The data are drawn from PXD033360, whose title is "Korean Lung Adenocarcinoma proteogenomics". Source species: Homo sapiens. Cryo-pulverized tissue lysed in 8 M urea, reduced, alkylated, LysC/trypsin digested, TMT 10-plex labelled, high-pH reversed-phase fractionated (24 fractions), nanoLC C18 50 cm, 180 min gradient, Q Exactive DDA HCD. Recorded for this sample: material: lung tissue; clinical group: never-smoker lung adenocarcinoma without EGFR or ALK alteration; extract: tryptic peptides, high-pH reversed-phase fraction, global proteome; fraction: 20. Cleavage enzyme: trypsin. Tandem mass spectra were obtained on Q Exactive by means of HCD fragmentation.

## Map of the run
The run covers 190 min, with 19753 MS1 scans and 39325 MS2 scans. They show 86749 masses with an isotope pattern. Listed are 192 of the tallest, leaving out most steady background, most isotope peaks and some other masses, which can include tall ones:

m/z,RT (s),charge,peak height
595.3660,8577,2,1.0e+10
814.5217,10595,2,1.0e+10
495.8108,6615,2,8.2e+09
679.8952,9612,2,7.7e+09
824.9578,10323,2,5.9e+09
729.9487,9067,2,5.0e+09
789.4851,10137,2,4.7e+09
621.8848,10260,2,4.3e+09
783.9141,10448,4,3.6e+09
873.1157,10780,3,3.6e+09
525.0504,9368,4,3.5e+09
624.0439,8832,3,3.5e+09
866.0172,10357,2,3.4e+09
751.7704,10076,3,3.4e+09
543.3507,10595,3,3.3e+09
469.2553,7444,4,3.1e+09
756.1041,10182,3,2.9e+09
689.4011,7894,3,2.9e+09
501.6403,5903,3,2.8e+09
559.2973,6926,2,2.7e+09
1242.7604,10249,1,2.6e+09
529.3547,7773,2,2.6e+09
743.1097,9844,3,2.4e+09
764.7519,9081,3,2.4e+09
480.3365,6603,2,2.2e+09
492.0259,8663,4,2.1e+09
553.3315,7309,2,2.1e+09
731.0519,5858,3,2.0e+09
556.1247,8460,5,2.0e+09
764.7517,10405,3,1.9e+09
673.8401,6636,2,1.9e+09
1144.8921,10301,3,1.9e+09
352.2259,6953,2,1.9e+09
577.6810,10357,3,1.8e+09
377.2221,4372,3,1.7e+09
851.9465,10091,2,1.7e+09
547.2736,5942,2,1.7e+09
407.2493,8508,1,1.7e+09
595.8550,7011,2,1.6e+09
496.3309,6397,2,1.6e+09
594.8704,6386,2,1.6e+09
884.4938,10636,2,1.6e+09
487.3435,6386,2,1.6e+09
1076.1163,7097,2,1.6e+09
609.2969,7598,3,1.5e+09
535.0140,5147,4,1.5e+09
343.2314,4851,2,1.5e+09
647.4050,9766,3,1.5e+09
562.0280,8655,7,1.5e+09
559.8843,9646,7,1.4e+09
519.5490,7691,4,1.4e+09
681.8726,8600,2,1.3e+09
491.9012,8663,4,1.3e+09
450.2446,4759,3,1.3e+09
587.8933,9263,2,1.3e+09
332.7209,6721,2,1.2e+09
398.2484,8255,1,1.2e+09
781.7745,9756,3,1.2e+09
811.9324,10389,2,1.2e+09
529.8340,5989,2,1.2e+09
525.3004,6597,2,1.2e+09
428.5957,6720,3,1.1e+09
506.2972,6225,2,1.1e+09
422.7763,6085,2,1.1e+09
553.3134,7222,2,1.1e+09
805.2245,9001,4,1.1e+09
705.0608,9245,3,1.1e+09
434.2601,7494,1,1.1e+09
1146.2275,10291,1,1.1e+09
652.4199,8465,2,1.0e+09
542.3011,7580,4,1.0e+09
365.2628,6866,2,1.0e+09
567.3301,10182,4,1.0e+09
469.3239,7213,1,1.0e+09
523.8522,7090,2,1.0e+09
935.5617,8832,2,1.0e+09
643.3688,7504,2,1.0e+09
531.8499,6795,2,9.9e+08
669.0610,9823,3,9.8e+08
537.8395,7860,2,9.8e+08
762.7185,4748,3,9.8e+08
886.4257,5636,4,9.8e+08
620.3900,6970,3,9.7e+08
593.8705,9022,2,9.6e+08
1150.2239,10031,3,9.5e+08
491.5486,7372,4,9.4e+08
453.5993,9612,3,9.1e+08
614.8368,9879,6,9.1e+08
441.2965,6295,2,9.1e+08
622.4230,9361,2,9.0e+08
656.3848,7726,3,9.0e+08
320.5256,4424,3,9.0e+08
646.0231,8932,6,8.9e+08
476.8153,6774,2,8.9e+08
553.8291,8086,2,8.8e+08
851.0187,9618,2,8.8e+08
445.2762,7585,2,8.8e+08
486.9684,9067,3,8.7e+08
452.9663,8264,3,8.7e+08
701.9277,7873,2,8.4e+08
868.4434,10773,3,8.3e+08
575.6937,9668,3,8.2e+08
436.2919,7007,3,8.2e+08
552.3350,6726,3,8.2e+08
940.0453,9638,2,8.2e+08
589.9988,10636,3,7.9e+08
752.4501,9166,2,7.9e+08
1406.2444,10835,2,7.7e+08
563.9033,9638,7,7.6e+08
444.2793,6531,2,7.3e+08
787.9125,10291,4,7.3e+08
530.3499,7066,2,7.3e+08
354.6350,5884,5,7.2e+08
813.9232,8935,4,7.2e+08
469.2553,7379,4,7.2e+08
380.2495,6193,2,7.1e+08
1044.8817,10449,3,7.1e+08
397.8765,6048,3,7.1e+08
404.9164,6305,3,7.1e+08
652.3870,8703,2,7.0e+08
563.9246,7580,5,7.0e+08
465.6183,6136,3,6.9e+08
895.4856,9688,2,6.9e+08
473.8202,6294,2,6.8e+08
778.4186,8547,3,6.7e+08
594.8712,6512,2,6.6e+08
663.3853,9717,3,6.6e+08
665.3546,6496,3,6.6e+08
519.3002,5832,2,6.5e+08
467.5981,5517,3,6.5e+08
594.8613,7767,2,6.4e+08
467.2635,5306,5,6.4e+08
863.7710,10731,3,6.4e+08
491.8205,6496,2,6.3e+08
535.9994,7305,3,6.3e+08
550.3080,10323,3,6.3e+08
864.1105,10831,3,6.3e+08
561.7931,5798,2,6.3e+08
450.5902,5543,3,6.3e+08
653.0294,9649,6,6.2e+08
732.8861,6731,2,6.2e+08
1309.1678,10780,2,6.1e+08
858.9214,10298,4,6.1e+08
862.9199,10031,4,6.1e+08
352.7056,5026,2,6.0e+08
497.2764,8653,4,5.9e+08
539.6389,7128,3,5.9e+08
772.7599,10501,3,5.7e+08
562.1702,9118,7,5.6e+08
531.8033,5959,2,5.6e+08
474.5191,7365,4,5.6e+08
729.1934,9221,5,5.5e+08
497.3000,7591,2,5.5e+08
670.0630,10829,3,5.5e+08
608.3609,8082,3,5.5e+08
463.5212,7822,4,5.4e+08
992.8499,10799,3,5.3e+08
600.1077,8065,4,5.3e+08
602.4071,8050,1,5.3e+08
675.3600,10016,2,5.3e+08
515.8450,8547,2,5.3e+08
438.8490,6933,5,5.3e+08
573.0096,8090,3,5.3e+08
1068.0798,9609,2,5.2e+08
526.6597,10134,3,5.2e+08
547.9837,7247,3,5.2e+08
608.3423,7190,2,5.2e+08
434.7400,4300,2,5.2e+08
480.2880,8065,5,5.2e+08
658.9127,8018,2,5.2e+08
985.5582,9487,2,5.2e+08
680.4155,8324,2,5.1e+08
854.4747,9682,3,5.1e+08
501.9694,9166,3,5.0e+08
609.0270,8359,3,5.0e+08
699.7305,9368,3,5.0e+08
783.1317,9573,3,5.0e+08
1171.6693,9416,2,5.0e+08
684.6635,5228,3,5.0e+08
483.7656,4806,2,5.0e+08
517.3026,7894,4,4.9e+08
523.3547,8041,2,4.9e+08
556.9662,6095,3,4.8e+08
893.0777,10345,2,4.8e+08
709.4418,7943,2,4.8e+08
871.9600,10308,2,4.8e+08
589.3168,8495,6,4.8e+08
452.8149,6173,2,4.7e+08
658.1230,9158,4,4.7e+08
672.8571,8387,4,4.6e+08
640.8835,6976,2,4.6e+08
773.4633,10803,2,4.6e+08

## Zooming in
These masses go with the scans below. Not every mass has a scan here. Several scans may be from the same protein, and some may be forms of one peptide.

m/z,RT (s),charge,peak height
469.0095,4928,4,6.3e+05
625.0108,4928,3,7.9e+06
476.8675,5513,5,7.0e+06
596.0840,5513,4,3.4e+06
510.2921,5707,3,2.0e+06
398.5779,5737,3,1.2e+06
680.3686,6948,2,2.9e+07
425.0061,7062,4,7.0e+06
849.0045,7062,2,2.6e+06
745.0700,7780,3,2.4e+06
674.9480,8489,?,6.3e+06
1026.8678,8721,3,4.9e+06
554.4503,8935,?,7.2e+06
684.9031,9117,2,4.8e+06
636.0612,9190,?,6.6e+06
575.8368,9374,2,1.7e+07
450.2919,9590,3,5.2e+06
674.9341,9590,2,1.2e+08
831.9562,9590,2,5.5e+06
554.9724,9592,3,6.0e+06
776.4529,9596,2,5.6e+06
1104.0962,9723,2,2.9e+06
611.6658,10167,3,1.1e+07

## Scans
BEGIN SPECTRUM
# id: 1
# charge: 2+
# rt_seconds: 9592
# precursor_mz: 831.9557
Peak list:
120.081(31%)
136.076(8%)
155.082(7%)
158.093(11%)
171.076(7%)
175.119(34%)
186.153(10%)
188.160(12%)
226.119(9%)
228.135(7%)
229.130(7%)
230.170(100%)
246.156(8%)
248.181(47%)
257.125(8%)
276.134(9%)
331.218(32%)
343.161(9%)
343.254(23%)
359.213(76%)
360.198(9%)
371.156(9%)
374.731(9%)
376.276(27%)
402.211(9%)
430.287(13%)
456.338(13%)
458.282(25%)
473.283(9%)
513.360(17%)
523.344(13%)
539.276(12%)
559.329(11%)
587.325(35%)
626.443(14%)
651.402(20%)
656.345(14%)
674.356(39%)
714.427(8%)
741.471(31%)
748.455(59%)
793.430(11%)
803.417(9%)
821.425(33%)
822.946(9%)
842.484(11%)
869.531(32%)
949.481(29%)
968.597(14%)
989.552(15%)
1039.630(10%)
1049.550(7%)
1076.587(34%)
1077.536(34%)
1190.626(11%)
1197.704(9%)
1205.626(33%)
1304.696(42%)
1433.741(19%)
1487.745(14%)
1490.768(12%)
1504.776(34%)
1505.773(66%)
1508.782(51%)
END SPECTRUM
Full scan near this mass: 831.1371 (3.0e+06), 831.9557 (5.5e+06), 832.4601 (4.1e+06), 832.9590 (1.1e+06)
First choice: (+229.16)-EVESFQQLLNAR
How sure: 99%
From: Vacuolar protein sorting-associated protein 52 homolog (VPS52, Q8N1B4)
Fragment annotation: 175.119 -> y1; 246.156 -> y2; 360.198 -> y3; 473.283 -> y4; 714.427 -> y6; 842.484 -> y7; 989.552 -> y8; 1076.587 -> y9; 1205.626 -> y10; 1304.696 -> y11; 359.213 -> b1; 458.282 -> b2; 587.325 -> b3; 674.356 -> b4; 821.425 -> b5; 949.481 -> b6; 1077.536 -> b7; 1190.626 -> b8; 158.093 -> y1-NH3; 229.130 -> y2-NH3; 656.345 -> b4-H2O; 803.417 -> b5-H2O; 331.218 -> a1; 430.287 -> a2; 559.329 -> a3; 793.430 -> a5; 1049.550 -> a7; 822.946 -> precursor-H2O 2+; 228.135 -> LN internal; 257.125 -> QQ internal; 276.134 -> FQ internal; 120.081 -> imm. F; 230.170 -> whole tag

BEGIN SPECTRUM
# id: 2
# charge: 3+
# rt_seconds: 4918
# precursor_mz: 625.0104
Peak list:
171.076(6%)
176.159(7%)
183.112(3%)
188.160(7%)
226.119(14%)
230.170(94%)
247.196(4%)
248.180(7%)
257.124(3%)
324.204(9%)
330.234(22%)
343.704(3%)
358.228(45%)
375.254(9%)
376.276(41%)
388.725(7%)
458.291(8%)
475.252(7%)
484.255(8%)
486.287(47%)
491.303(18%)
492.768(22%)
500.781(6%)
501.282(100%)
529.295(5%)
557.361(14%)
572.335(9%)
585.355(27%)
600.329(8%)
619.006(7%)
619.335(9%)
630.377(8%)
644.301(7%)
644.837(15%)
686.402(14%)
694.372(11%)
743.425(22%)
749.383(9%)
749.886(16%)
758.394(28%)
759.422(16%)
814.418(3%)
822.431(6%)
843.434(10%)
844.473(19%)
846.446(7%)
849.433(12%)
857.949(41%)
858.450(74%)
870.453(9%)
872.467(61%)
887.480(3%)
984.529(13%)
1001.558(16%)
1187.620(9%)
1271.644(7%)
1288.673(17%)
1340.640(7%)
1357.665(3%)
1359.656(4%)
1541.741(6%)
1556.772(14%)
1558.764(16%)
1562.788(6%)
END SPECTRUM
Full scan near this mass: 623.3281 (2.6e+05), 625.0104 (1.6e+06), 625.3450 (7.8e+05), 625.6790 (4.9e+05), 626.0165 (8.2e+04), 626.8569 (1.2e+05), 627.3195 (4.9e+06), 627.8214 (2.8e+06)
First choice: (+229.16)-QQVTGEPQERDK(+229.16)
How sure: 99%
From: Alpha-hemoglobin-stabilizing protein (AHSP, Q9NZD4)
Fragment annotation: 376.276 -> y1; 491.303 -> y2; 324.204 -> y3 2+; 388.725 -> y4 2+; 1001.558 -> y6; 501.282 -> y6 2+; 1187.620 -> y8; 1288.673 -> y9; 644.837 -> y9 2+; 694.372 -> y10 2+; 758.394 -> y11 2+; 358.228 -> b1; 486.287 -> b2; 585.355 -> b3; 686.402 -> b4; 743.425 -> b5; 872.467 -> b6; 749.383 -> b11 2+; 630.377 -> y3-NH3; 759.422 -> y4-NH3; 887.480 -> y5-NH3; 984.529 -> y6-NH3; 492.768 -> y6-NH3 2+; 1271.644 -> y9-NH3; 749.886 -> y11-NH3 2+; 330.234 -> a1; 458.291 -> a2; 557.361 -> a3; 844.473 -> a6; 619.006 -> precursor-H2O 3+; 619.335 -> precursor-NH3 3+; 226.119 -> PQ internal; 230.170 -> whole tag

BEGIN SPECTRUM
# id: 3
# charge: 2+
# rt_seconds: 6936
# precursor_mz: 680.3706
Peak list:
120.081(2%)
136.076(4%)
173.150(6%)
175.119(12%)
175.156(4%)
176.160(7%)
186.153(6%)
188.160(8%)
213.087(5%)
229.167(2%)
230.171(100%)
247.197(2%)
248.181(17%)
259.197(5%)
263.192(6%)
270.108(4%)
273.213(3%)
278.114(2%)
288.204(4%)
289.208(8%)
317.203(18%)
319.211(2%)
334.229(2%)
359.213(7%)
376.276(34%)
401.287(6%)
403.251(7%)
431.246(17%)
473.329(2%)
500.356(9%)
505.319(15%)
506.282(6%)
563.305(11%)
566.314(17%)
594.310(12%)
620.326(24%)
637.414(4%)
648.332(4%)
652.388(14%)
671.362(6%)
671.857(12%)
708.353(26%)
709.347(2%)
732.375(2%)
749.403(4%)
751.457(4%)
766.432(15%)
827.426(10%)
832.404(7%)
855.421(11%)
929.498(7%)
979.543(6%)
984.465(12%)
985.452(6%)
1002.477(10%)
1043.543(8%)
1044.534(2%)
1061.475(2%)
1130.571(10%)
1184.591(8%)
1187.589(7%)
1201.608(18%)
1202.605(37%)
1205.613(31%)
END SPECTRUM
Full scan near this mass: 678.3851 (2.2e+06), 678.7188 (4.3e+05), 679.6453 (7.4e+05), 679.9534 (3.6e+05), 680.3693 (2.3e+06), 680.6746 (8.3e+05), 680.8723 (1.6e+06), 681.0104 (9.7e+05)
First choice: (+229.16)-SNYNFEK(+229.16)
How sure: 99%
From: GTP-binding nuclear protein Ran (RAN, P62826)
Fragment annotation: 376.276 -> y1; 505.319 -> y2; 652.388 -> y3; 766.432 -> y4; 929.498 -> y5; 1043.543 -> y6; 317.203 -> b1; 431.246 -> b2; 594.310 -> b3; 708.353 -> b4; 855.421 -> b5; 984.465 -> b6; 749.403 -> y4-NH3; 289.208 -> a1; 403.251 -> a2; 566.314 -> a3; 827.426 -> a5; 671.362 -> precursor-H2O 2+; 671.857 -> precursor-NH3 2+; 120.081 -> imm. F; 136.076 -> imm. Y; 230.171 -> whole tag

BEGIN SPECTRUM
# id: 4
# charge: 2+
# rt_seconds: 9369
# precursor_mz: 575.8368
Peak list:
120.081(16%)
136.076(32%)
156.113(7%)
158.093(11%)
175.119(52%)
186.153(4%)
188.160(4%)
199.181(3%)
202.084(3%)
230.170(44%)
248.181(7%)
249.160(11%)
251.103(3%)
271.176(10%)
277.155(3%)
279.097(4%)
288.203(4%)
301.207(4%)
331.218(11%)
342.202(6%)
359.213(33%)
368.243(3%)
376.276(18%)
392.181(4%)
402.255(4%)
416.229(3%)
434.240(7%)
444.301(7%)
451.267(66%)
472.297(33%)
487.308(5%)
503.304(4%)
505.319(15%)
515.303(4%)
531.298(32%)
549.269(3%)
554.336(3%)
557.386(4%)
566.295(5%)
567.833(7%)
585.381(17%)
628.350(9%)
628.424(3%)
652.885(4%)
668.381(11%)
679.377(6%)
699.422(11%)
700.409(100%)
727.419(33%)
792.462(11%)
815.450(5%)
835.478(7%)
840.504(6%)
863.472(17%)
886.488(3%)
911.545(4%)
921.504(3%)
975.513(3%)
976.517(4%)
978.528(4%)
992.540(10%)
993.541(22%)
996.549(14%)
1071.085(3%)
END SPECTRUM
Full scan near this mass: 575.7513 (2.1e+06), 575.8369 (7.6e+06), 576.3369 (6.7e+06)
First choice: (+229.16)-ELIDYLR
How sure: 80%
Alternatives: (+229.16)-EILDYLR 15%
The I/L forms fit the peaks equally well.
From: Serine palmitoyltransferase 2 (SPTLC2, O15270) (or a close relative)
Fragment annotation (top candidate): 175.119 -> y1; 288.203 -> y2; 451.267 -> y3; 566.295 -> y4; 679.377 -> y5; 792.462 -> y6; 359.213 -> b1; 472.297 -> b2; 585.381 -> b3; 700.409 -> b4; 863.472 -> b5; 158.093 -> y1-NH3; 271.176 -> y2-NH3; 434.240 -> y3-NH3; 549.269 -> y4-NH3; 331.218 -> a1; 444.301 -> a2; 557.386 -> a3; 835.478 -> a5; 249.160 -> YL-CO internal; 251.103 -> DY-CO internal; 277.155 -> YL internal; 279.097 -> DY internal; 342.202 -> LID internal; 392.181 -> IDY internal; 136.076 -> imm. Y; 230.170 -> whole tag
Likely interfering peptide: (+229.16)-ATEPVIAFYEK(+229.16) (3+), giving 376.276 -> y1; 402.255 -> b2; 505.319 -> y2; 531.298 -> b3; 628.350 -> b4; 668.381 -> y3; 727.419 -> b5; 815.450 -> y4; 840.504 -> b6; 886.488 -> y5; 911.545 -> b7

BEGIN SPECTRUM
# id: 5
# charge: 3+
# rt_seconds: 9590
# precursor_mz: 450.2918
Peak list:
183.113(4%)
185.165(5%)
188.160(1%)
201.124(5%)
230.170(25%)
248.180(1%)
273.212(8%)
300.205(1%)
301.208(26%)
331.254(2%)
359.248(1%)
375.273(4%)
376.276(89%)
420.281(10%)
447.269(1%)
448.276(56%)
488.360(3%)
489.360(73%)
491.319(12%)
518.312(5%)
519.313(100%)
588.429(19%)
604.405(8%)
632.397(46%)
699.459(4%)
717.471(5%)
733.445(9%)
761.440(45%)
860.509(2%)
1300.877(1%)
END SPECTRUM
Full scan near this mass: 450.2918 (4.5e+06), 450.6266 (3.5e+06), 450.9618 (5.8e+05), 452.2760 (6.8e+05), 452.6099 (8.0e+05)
First choice: (+229.16)-AFALEVIK(+229.16)
How sure: 99%
From: Inorganic pyrophosphatase 2, mitochondrial (PPA2, Q9H2U2)
Fragment annotation: 376.276 -> y1; 489.360 -> y2; 588.429 -> y3; 717.471 -> y4; 301.208 -> b1; 448.276 -> b2; 519.313 -> b3; 632.397 -> b4; 761.440 -> b5; 860.509 -> b6; 359.248 -> y1-NH3; 699.459 -> y4-H2O; 273.212 -> a1; 420.281 -> a2; 491.319 -> a3; 604.405 -> a4; 733.445 -> a5; 230.170 -> whole tag

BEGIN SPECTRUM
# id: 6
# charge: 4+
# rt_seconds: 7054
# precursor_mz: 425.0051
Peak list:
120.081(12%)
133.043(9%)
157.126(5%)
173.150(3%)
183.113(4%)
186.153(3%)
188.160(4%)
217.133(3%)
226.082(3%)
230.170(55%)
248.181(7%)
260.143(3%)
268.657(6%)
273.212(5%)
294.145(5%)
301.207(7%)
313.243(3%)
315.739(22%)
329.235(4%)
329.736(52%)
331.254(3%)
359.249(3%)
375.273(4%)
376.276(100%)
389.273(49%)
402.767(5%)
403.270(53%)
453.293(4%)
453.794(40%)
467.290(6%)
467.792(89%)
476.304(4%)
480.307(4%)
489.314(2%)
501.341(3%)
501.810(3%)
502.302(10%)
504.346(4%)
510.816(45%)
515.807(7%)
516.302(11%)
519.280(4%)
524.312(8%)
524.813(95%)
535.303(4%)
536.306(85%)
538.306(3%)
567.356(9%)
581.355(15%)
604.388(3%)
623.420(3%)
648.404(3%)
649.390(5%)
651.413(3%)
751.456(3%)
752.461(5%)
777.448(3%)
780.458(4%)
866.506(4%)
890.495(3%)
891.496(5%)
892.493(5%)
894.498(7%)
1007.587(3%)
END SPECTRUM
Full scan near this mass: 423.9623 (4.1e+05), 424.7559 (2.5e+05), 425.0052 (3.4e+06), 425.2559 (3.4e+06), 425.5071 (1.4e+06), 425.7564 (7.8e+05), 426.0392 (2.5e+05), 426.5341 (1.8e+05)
First choice: (+229.16)-AK(+229.16)FENLC(+57.02)K(+229.16)
How sure: 99%
From: Heat shock protein HSP 90-beta (HSP90AB1, P08238) (or a close relative)
Fragment annotation: 376.276 -> y1; 536.306 -> y2; 268.657 -> y2 2+; 649.390 -> y3; 301.207 -> b1; 329.736 -> b2 2+; 403.270 -> b3 2+; 467.792 -> b4 2+; 524.813 -> b5 2+; 581.355 -> b6 2+; 359.249 -> y1-NH3; 519.280 -> y2-NH3; 260.143 -> y2-NH3 2+; 515.807 -> b5-H2O 2+; 516.302 -> b5-NH3 2+; 273.212 -> a1; 120.081 -> imm. F; 133.043 -> imm. C(cam); 230.170 -> whole tag

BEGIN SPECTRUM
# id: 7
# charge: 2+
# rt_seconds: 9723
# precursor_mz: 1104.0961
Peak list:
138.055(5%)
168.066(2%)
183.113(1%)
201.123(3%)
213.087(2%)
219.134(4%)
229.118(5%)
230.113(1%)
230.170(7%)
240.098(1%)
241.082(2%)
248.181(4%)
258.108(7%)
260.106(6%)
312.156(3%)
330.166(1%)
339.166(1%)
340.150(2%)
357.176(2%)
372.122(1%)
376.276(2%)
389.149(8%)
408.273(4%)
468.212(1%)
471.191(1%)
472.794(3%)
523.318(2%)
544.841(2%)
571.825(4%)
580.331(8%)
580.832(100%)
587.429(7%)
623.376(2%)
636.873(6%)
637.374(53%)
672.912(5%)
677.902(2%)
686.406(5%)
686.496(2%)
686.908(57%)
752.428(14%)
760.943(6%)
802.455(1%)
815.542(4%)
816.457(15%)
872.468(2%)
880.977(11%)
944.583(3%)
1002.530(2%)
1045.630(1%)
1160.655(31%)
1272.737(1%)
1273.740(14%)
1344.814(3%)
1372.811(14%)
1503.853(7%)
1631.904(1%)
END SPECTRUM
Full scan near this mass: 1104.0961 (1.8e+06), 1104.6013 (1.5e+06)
First choice: unassigned

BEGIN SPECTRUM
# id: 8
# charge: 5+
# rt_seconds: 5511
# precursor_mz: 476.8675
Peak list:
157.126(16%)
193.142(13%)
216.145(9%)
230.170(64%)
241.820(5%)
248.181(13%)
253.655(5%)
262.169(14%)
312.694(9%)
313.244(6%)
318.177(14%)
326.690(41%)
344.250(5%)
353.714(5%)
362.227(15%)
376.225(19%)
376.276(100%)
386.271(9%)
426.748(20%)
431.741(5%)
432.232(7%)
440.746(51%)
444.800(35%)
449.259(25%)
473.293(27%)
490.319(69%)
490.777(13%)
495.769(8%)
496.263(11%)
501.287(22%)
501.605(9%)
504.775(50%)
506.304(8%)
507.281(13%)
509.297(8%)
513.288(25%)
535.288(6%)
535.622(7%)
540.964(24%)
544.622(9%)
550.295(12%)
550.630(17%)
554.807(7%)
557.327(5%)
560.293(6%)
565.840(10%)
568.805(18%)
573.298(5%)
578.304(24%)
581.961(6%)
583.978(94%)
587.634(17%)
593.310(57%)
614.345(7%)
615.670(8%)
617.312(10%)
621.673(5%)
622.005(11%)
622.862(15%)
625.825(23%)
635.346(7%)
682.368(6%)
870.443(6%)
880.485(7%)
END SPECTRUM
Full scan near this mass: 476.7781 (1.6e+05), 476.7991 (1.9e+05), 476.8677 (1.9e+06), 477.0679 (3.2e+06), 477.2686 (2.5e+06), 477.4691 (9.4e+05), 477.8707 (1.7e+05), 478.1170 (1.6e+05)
First choice: (+229.16)-RHEVEQQNIREELNK(+229.16)
How sure: 99%
From: Serine/threonine-protein kinase TAO3 (TAOK3, Q9H2K8)
Fragment annotation: 376.276 -> y1; 490.319 -> y2; 509.297 -> y6 2+; 565.840 -> y7 2+; 622.862 -> y8 2+; 386.271 -> b1; 262.169 -> b2 2+; 326.690 -> b3 2+; 376.225 -> b4 2+; 880.485 -> b5; 440.746 -> b5 2+; 504.775 -> b6 2+; 568.805 -> b7 2+; 625.825 -> b8 2+; 682.368 -> b9 2+; 507.281 -> b10 3+; 550.295 -> b11 3+; 593.310 -> b12 3+; 473.293 -> y2-NH3; 557.327 -> y7-NH3 2+; 614.345 -> y8-NH3 2+; 506.304 -> b2-NH3; 253.655 -> b2-NH3 2+; 635.346 -> b3-NH3; 318.177 -> b3-NH3 2+; 431.741 -> b5-H2O 2+; 432.232 -> b5-NH3 2+; 495.769 -> b6-H2O 2+; 496.263 -> b6-NH3 2+; 560.293 -> b7-NH3 2+; 617.312 -> b8-NH3 2+; 230.170 -> whole tag; 550.630 -> b11 3+ isotope

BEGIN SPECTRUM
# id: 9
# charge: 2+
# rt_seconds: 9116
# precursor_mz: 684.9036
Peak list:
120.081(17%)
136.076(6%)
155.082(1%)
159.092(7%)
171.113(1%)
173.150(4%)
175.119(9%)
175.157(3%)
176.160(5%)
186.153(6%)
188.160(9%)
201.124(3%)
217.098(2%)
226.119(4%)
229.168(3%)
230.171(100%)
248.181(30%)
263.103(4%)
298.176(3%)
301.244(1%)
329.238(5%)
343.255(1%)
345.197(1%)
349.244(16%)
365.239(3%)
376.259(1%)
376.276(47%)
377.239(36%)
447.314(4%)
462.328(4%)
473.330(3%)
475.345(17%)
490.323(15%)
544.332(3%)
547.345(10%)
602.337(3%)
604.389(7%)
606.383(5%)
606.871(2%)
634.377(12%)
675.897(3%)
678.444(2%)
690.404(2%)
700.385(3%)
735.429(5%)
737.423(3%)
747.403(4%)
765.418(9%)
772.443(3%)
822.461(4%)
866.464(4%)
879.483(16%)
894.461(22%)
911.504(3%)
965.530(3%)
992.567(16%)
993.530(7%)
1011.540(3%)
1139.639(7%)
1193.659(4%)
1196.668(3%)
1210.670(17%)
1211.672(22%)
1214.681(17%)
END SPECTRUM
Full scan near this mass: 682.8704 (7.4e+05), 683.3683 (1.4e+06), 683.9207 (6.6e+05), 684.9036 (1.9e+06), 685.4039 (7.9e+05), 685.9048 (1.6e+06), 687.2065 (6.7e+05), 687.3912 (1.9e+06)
First choice: (+229.16)-FLGSMEVK(+229.16)
How sure: 99%
From: DCC-interacting protein 13-alpha (APPL1, Q9UKG1)
Fragment annotation: 376.276 -> y1; 475.345 -> y2; 604.389 -> y3; 735.429 -> y4; 822.461 -> y5; 879.483 -> y6; 992.567 -> y7; 377.239 -> b1; 490.323 -> b2; 547.345 -> b3; 634.377 -> b4; 765.418 -> b5; 894.461 -> b6; 993.530 -> b7; 747.403 -> b5-H2O; 349.244 -> a1; 462.328 -> a2; 606.383 -> a4; 737.423 -> a5; 866.464 -> a6; 965.530 -> a7; 675.897 -> precursor-H2O 2+; 171.113 -> LG internal; 120.081 -> imm. F; 230.171 -> whole tag

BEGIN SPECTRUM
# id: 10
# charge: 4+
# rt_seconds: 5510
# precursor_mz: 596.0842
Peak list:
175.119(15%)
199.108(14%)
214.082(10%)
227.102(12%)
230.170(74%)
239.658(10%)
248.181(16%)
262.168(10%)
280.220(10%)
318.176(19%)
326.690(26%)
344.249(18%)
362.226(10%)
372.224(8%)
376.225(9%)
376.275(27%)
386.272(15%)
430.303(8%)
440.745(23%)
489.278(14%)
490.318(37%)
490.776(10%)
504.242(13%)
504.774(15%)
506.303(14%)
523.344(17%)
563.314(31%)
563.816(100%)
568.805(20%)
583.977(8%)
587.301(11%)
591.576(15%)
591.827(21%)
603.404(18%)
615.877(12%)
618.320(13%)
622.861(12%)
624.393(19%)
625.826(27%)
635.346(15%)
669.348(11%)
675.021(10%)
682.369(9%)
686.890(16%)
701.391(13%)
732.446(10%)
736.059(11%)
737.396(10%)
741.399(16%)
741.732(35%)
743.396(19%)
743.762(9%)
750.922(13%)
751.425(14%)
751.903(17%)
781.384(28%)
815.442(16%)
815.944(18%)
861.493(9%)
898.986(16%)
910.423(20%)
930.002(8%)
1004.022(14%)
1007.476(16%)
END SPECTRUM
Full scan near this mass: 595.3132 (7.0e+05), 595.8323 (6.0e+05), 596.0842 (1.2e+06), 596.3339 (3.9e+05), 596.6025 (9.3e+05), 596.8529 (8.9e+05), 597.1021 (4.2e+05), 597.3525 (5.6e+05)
First choice: (+229.16)-RHEVEQQNIREELNK(+229.16) with an M+1 precursor
How sure: 99%
From: Serine/threonine-protein kinase TAO3 (TAOK3, Q9H2K8)
Fragment annotation: 376.275 -> y1; 490.318 -> y2; 603.404 -> y3; 732.446 -> y4; 861.493 -> y5; 622.861 -> y8 2+; 686.890 -> y9 2+; 750.922 -> y10 2+; 815.442 -> y11 2+; 386.272 -> b1; 262.168 -> b2 2+; 326.690 -> b3 2+; 376.225 -> b4 2+; 440.745 -> b5 2+; 504.774 -> b6 2+; 568.805 -> b7 2+; 625.826 -> b8 2+; 682.369 -> b9 2+; 506.303 -> b2-NH3; 635.346 -> b3-NH3; 318.176 -> b3-NH3 2+; 751.903 -> b10-NH3 2+; 591.576 -> precursor-NH3 4+; 230.170 -> whole tag; 591.827 -> precursor-NH3 4+ isotope; 751.425 -> y10 2+ isotope; 815.944 -> y11 2+ isotope

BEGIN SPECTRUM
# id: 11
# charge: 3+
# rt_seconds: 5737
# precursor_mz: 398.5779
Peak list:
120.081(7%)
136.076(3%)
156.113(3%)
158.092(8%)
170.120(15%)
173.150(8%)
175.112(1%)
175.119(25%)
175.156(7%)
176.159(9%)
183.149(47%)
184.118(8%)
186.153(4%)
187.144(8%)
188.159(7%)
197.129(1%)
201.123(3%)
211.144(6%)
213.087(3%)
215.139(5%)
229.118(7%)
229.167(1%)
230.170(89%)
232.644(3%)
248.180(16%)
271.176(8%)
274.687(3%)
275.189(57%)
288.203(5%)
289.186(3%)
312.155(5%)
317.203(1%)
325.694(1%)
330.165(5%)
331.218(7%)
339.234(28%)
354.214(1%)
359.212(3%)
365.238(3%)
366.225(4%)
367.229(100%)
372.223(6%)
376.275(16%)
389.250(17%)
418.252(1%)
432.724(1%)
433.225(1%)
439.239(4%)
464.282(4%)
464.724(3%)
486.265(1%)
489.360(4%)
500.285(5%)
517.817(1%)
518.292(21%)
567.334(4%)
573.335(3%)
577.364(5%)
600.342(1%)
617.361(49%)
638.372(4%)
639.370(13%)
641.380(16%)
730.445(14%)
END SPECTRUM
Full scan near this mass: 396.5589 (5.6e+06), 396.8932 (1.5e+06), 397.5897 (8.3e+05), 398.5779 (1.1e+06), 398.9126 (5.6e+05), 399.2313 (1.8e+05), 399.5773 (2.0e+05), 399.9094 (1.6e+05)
First choice: (+229.16)-HPIVETLR
How sure: 99%
From: Heat shock protein HSP 90-beta (HSP90AB1, P08238)
Fragment annotation: 175.119 -> y1; 288.203 -> y2; 389.250 -> y3; 518.292 -> y4; 617.361 -> y5; 730.445 -> y6; 367.229 -> b1; 184.118 -> b1 2+; 464.282 -> b2; 232.644 -> b2 2+; 577.364 -> b3; 289.186 -> b3 2+; 158.092 -> y1-NH3; 271.176 -> y2-NH3; 372.223 -> y3-NH3; 500.285 -> y4-H2O; 339.234 -> a1; 183.149 -> PI-CO internal; 187.144 -> TL-CO internal; 197.129 -> TL-H2O internal; 201.123 -> VE-CO internal; 211.144 -> PI internal; 215.139 -> TL internal; 229.118 -> VE internal; 312.155 -> VET-H2O internal; 330.165 -> VET internal; 230.170 -> whole tag

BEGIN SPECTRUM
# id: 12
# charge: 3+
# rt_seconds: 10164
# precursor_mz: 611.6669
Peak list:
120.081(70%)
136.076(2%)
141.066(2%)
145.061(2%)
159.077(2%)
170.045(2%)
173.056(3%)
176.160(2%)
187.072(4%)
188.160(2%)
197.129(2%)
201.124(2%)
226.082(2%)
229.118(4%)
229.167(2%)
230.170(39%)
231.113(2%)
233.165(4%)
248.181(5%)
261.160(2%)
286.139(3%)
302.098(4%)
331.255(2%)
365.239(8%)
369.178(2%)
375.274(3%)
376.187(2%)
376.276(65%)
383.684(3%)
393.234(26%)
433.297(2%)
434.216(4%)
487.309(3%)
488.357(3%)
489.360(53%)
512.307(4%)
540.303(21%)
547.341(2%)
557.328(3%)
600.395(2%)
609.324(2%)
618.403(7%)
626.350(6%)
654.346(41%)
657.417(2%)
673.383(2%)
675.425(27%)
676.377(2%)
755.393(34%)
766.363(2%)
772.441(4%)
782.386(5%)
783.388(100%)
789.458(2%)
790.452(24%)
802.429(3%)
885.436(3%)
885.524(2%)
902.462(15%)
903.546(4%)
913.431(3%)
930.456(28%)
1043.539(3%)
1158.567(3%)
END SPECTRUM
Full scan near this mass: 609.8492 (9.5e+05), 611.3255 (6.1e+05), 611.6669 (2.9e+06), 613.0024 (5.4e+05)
First choice: (+229.16)-YFNEFLDGELK(+229.16)
How sure: 99%
From: Exocyst complex component 5 (EXOC5, O00471)
Fragment annotation: 376.276 -> y1; 489.360 -> y2; 618.403 -> y3; 675.425 -> y4; 790.452 -> y5; 393.234 -> b1; 540.303 -> b2; 654.346 -> b3; 783.388 -> b4; 930.456 -> b5; 1043.539 -> b6; 1158.567 -> b7; 600.395 -> y3-H2O; 657.417 -> y4-H2O; 772.441 -> y5-H2O; 885.524 -> y6-H2O; 766.363 -> b4-NH3; 913.431 -> b5-NH3; 365.239 -> a1; 512.307 -> a2; 626.350 -> a3; 755.393 -> a4; 902.462 -> a5; 145.061 -> DG-CO internal; 159.077 -> GE-CO internal; 173.056 -> DG internal; 187.072 -> GE internal; 201.124 -> LD-CO internal; 229.118 -> LD internal; 233.165 -> FL-CO internal; 261.160 -> FL internal; 286.139 -> LDG internal; 302.098 -> DGE internal; 376.187 -> FLD internal; 120.081 -> imm. F; 136.076 -> imm. Y; 230.170 -> whole tag

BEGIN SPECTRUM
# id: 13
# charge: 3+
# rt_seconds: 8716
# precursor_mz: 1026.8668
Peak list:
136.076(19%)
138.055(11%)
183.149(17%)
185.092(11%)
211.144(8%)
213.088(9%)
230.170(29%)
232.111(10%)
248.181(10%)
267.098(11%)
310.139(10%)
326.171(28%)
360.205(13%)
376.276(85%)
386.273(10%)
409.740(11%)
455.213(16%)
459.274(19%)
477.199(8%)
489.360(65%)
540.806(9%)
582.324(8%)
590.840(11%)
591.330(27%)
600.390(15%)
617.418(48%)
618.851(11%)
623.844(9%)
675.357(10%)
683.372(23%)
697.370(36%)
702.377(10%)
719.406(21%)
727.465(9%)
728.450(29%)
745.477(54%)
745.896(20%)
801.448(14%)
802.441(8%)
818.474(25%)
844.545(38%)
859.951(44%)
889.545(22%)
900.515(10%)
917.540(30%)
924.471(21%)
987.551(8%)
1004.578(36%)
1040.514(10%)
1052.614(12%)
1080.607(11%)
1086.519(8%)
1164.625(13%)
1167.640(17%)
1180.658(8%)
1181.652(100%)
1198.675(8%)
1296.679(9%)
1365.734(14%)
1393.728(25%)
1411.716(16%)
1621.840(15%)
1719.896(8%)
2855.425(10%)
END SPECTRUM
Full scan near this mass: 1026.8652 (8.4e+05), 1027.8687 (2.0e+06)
First choice: (+229.16)-RGFEVVYM(+15.99)TEPIDEYC(+57.02)VQQLK(+229.16)
How sure: 45%
Alternatives: (+229.16)-RGFEVVYTM(+15.99)EPIDEYC(+57.02)VQQLK(+229.16) 45%
The peaks leave doubt about the order of one residue pair.
From: Heat shock protein HSP 90-beta (HSP90AB1, P08238), if the peptide is right
Fragment annotation (top candidate): 376.276 -> y1; 489.360 -> y2; 617.418 -> y3; 745.477 -> y4; 844.545 -> y5; 1004.578 -> y6; 1167.640 -> y7; 1296.679 -> y8; 1411.716 -> y9; 1621.840 -> y11; 386.273 -> b1; 719.406 -> b4; 360.205 -> b4 2+; 818.474 -> b5; 409.740 -> b5 2+; 917.540 -> b6; 459.274 -> b6 2+; 1080.607 -> b7; 540.806 -> b7 2+; 600.390 -> y3-NH3; 727.465 -> y4-H2O; 728.450 -> y4-NH3; 987.551 -> y6-NH3; 702.377 -> b4-NH3; 801.448 -> b5-NH3; 900.515 -> b6-NH3; 1393.728 -> b10-CH4SO; 889.545 -> a6; 1052.614 -> a7; 183.149 -> PI-CO internal; 211.144 -> PI internal; 326.171 -> PID internal; 455.213 -> EPID internal; 136.076 -> imm. Y; 230.170 -> whole tag

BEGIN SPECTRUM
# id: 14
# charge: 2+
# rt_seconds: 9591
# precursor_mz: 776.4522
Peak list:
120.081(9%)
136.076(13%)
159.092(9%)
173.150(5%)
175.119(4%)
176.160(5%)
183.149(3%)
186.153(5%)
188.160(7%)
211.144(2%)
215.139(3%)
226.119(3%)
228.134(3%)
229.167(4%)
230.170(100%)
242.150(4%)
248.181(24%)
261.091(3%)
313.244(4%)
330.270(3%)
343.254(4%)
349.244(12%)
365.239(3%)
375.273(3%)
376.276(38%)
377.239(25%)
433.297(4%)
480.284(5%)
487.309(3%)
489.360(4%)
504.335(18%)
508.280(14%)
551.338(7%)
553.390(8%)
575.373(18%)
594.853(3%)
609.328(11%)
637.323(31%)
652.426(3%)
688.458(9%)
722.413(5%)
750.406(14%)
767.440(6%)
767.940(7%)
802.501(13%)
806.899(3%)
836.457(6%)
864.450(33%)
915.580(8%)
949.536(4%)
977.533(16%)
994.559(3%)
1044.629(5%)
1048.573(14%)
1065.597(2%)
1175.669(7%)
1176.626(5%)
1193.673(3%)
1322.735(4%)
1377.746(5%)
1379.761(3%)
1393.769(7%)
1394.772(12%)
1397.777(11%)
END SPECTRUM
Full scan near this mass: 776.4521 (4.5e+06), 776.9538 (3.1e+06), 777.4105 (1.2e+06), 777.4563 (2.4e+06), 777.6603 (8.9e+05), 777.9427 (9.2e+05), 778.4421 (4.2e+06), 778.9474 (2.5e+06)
First choice: (+229.16)-FMELNLAQK(+229.16)
How sure: 99%
From: Prefoldin subunit 3 (VBP1, P61758)
Fragment annotation: 376.276 -> y1; 504.335 -> y2; 575.373 -> y3; 688.458 -> y4; 802.501 -> y5; 915.580 -> y6; 1044.629 -> y7; 1175.669 -> y8; 377.239 -> b1; 508.280 -> b2; 637.323 -> b3; 750.406 -> b4; 864.450 -> b5; 977.533 -> b6; 1048.573 -> b7; 1176.626 -> b8; 487.309 -> y2-NH3; 349.244 -> a1; 480.284 -> a2; 609.328 -> a3; 722.413 -> a4; 836.457 -> a5; 949.536 -> a6; 767.440 -> precursor-H2O 2+; 767.940 -> precursor-NH3 2+; 228.134 -> LN internal; 261.091 -> ME internal; 120.081 -> imm. F; 230.170 -> whole tag

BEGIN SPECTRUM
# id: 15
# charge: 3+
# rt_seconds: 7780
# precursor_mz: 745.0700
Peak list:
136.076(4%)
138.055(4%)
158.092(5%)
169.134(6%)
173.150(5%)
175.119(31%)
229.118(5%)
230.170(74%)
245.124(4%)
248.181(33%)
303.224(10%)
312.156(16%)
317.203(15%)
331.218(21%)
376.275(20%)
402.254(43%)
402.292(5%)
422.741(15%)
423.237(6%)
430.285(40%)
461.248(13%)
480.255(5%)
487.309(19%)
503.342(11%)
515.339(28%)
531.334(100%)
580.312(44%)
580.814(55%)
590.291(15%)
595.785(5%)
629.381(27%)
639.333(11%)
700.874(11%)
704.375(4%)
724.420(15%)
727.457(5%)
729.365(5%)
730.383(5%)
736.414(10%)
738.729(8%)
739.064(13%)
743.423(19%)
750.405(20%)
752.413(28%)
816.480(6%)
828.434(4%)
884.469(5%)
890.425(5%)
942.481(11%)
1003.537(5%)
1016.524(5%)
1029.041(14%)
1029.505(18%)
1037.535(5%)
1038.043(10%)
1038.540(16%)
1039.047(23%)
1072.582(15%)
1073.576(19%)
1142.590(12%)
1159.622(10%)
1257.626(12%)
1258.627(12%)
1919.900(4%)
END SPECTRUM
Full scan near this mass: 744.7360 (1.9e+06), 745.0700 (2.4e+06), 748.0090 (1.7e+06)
First choice: (+229.16)-TALNNTLDLSNVREQASR with an M+2 precursor
How sure: 99%
From: WASH complex subunit 5 (WASHC5, Q12768)
Fragment annotation: 175.119 -> y1; 461.248 -> y4; 590.291 -> y5; 423.237 -> y7 2+; 480.255 -> y8 2+; 1159.622 -> y10; 580.312 -> y10 2+; 331.218 -> b1; 402.254 -> b2; 515.339 -> b3; 629.381 -> b4; 743.423 -> b5; 1072.582 -> b8; 1029.041 -> b17 2+; 158.092 -> y1-NH3; 245.124 -> y2-NH3; 729.365 -> y6-NH3; 828.434 -> y7-NH3; 942.481 -> y8-NH3; 1029.505 -> y9-NH3; 1142.590 -> y10-NH3; 1257.626 -> y11-NH3; 303.224 -> a1; 738.729 -> precursor-NH3 3+; 230.170 -> whole tag; 580.814 -> y10 2+ isotope; 739.064 -> precursor-NH3 3+ isotope; 1073.576 -> b8 isotope; 1258.627 -> y11-NH3 isotope

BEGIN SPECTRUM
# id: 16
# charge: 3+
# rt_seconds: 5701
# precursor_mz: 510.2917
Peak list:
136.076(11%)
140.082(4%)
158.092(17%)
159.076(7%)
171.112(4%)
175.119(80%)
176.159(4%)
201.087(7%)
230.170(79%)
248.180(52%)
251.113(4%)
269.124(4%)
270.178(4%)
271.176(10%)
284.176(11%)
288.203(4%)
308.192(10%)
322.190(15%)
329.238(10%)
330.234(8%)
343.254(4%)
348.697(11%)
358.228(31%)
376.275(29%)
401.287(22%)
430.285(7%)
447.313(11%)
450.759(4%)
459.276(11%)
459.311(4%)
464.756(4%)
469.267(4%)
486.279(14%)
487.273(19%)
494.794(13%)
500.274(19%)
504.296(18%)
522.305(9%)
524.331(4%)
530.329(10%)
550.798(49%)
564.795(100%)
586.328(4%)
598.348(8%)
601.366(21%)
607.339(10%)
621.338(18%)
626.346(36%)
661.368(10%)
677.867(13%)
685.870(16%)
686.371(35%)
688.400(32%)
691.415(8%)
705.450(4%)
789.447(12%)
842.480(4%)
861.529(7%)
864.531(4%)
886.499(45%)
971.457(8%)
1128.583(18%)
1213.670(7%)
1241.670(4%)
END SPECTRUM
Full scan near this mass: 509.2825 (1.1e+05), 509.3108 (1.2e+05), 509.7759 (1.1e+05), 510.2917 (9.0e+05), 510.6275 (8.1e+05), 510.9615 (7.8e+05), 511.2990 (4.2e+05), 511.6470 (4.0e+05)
First choice: (+229.16)-QERPTSAELLR
How sure: 99%
From: Serine/threonine-protein kinase TAO3 (TAOK3, Q9H2K8)
Fragment annotation: 175.119 -> y1; 288.203 -> y2; 401.287 -> y3; 530.329 -> y4; 601.366 -> y5; 688.400 -> y6; 789.447 -> y7; 886.499 -> y8; 586.328 -> y10 2+; 358.228 -> b1; 487.273 -> b2; 322.190 -> b3 2+; 464.756 -> b6 2+; 500.274 -> b7 2+; 1128.583 -> b8; 564.795 -> b8 2+; 1241.670 -> b9; 621.338 -> b9 2+; 158.092 -> y1-NH3; 271.176 -> y2-NH3; 626.346 -> b3-NH3; 330.234 -> a1; 459.276 -> a2; 1213.670 -> a9; 159.076 -> SA internal; 201.087 -> AE internal; 230.170 -> whole tag

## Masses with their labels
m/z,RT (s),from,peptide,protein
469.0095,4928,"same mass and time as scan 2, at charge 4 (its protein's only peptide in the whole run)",(+229.16)-QQVTGEPQERDK(+229.16),AHSP (rests on one peptide)
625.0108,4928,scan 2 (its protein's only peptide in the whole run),(+229.16)-QQVTGEPQERDK(+229.16),AHSP (rests on one peptide)
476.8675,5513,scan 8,(+229.16)-RHEVEQQNIREELNK(+229.16),TAOK3
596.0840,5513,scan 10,(+229.16)-RHEVEQQNIREELNK(+229.16) with an M+1 precursor,TAOK3
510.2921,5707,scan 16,(+229.16)-QERPTSAELLR,TAOK3
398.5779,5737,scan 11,(+229.16)-HPIVETLR,HSP90AB1
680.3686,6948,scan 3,(+229.16)-SNYNFEK(+229.16),RAN
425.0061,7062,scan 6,(+229.16)-AK(+229.16)FENLC(+57.02)K(+229.16),HSP90AB1 (or a close relative)
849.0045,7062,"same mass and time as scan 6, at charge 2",(+229.16)-AK(+229.16)FENLC(+57.02)K(+229.16),HSP90AB1 (or a close relative)
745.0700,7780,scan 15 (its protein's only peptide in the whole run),(+229.16)-TALNNTLDLSNVREQASR with an M+2 precursor,WASHC5 (rests on one peptide)
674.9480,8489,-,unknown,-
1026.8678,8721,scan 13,(+229.16)-RGFEVVYM(+15.99)TEPIDEYC(+57.02)VQQLK(+229.16) (only a guess),"HSP90AB1, if the peptide is right"
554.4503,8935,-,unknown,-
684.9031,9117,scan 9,(+229.16)-FLGSMEVK(+229.16),APPL1
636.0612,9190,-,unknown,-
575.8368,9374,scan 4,(+229.16)-ELIDYLR (I or L uncertain),SPTLC2 (or a close relative)
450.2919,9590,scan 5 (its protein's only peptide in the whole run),(+229.16)-AFALEVIK(+229.16),PPA2 (rests on one peptide)
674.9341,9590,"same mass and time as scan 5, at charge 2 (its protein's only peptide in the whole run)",(+229.16)-AFALEVIK(+229.16),PPA2 (rests on one peptide)
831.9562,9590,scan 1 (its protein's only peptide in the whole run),(+229.16)-EVESFQQLLNAR,VPS52 (rests on one peptide)
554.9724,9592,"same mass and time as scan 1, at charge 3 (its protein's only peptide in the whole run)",(+229.16)-EVESFQQLLNAR,VPS52 (rests on one peptide)
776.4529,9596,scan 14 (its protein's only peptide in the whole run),(+229.16)-FMELNLAQK(+229.16),VBP1 (rests on one peptide)
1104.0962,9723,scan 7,unknown,-
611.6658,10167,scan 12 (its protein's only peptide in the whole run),(+229.16)-YFNEFLDGELK(+229.16),EXOC5 (rests on one peptide)

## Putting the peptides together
- Scans 6 and 11: 2 peptides of Heat shock protein HSP 90-beta (HSP90AB1, P08238). These scans cover residues 558-565 and 632-639 of its 724 residues. 1 of the peptides could also come from a close relative. Scan 13 may belong here too.
- Scans 8, 10 and 16: 2 peptides of Serine/threonine-protein kinase TAO3 (TAOK3, Q9H2K8). These scans cover residues 263-273 and 623-637 of its 898 residues.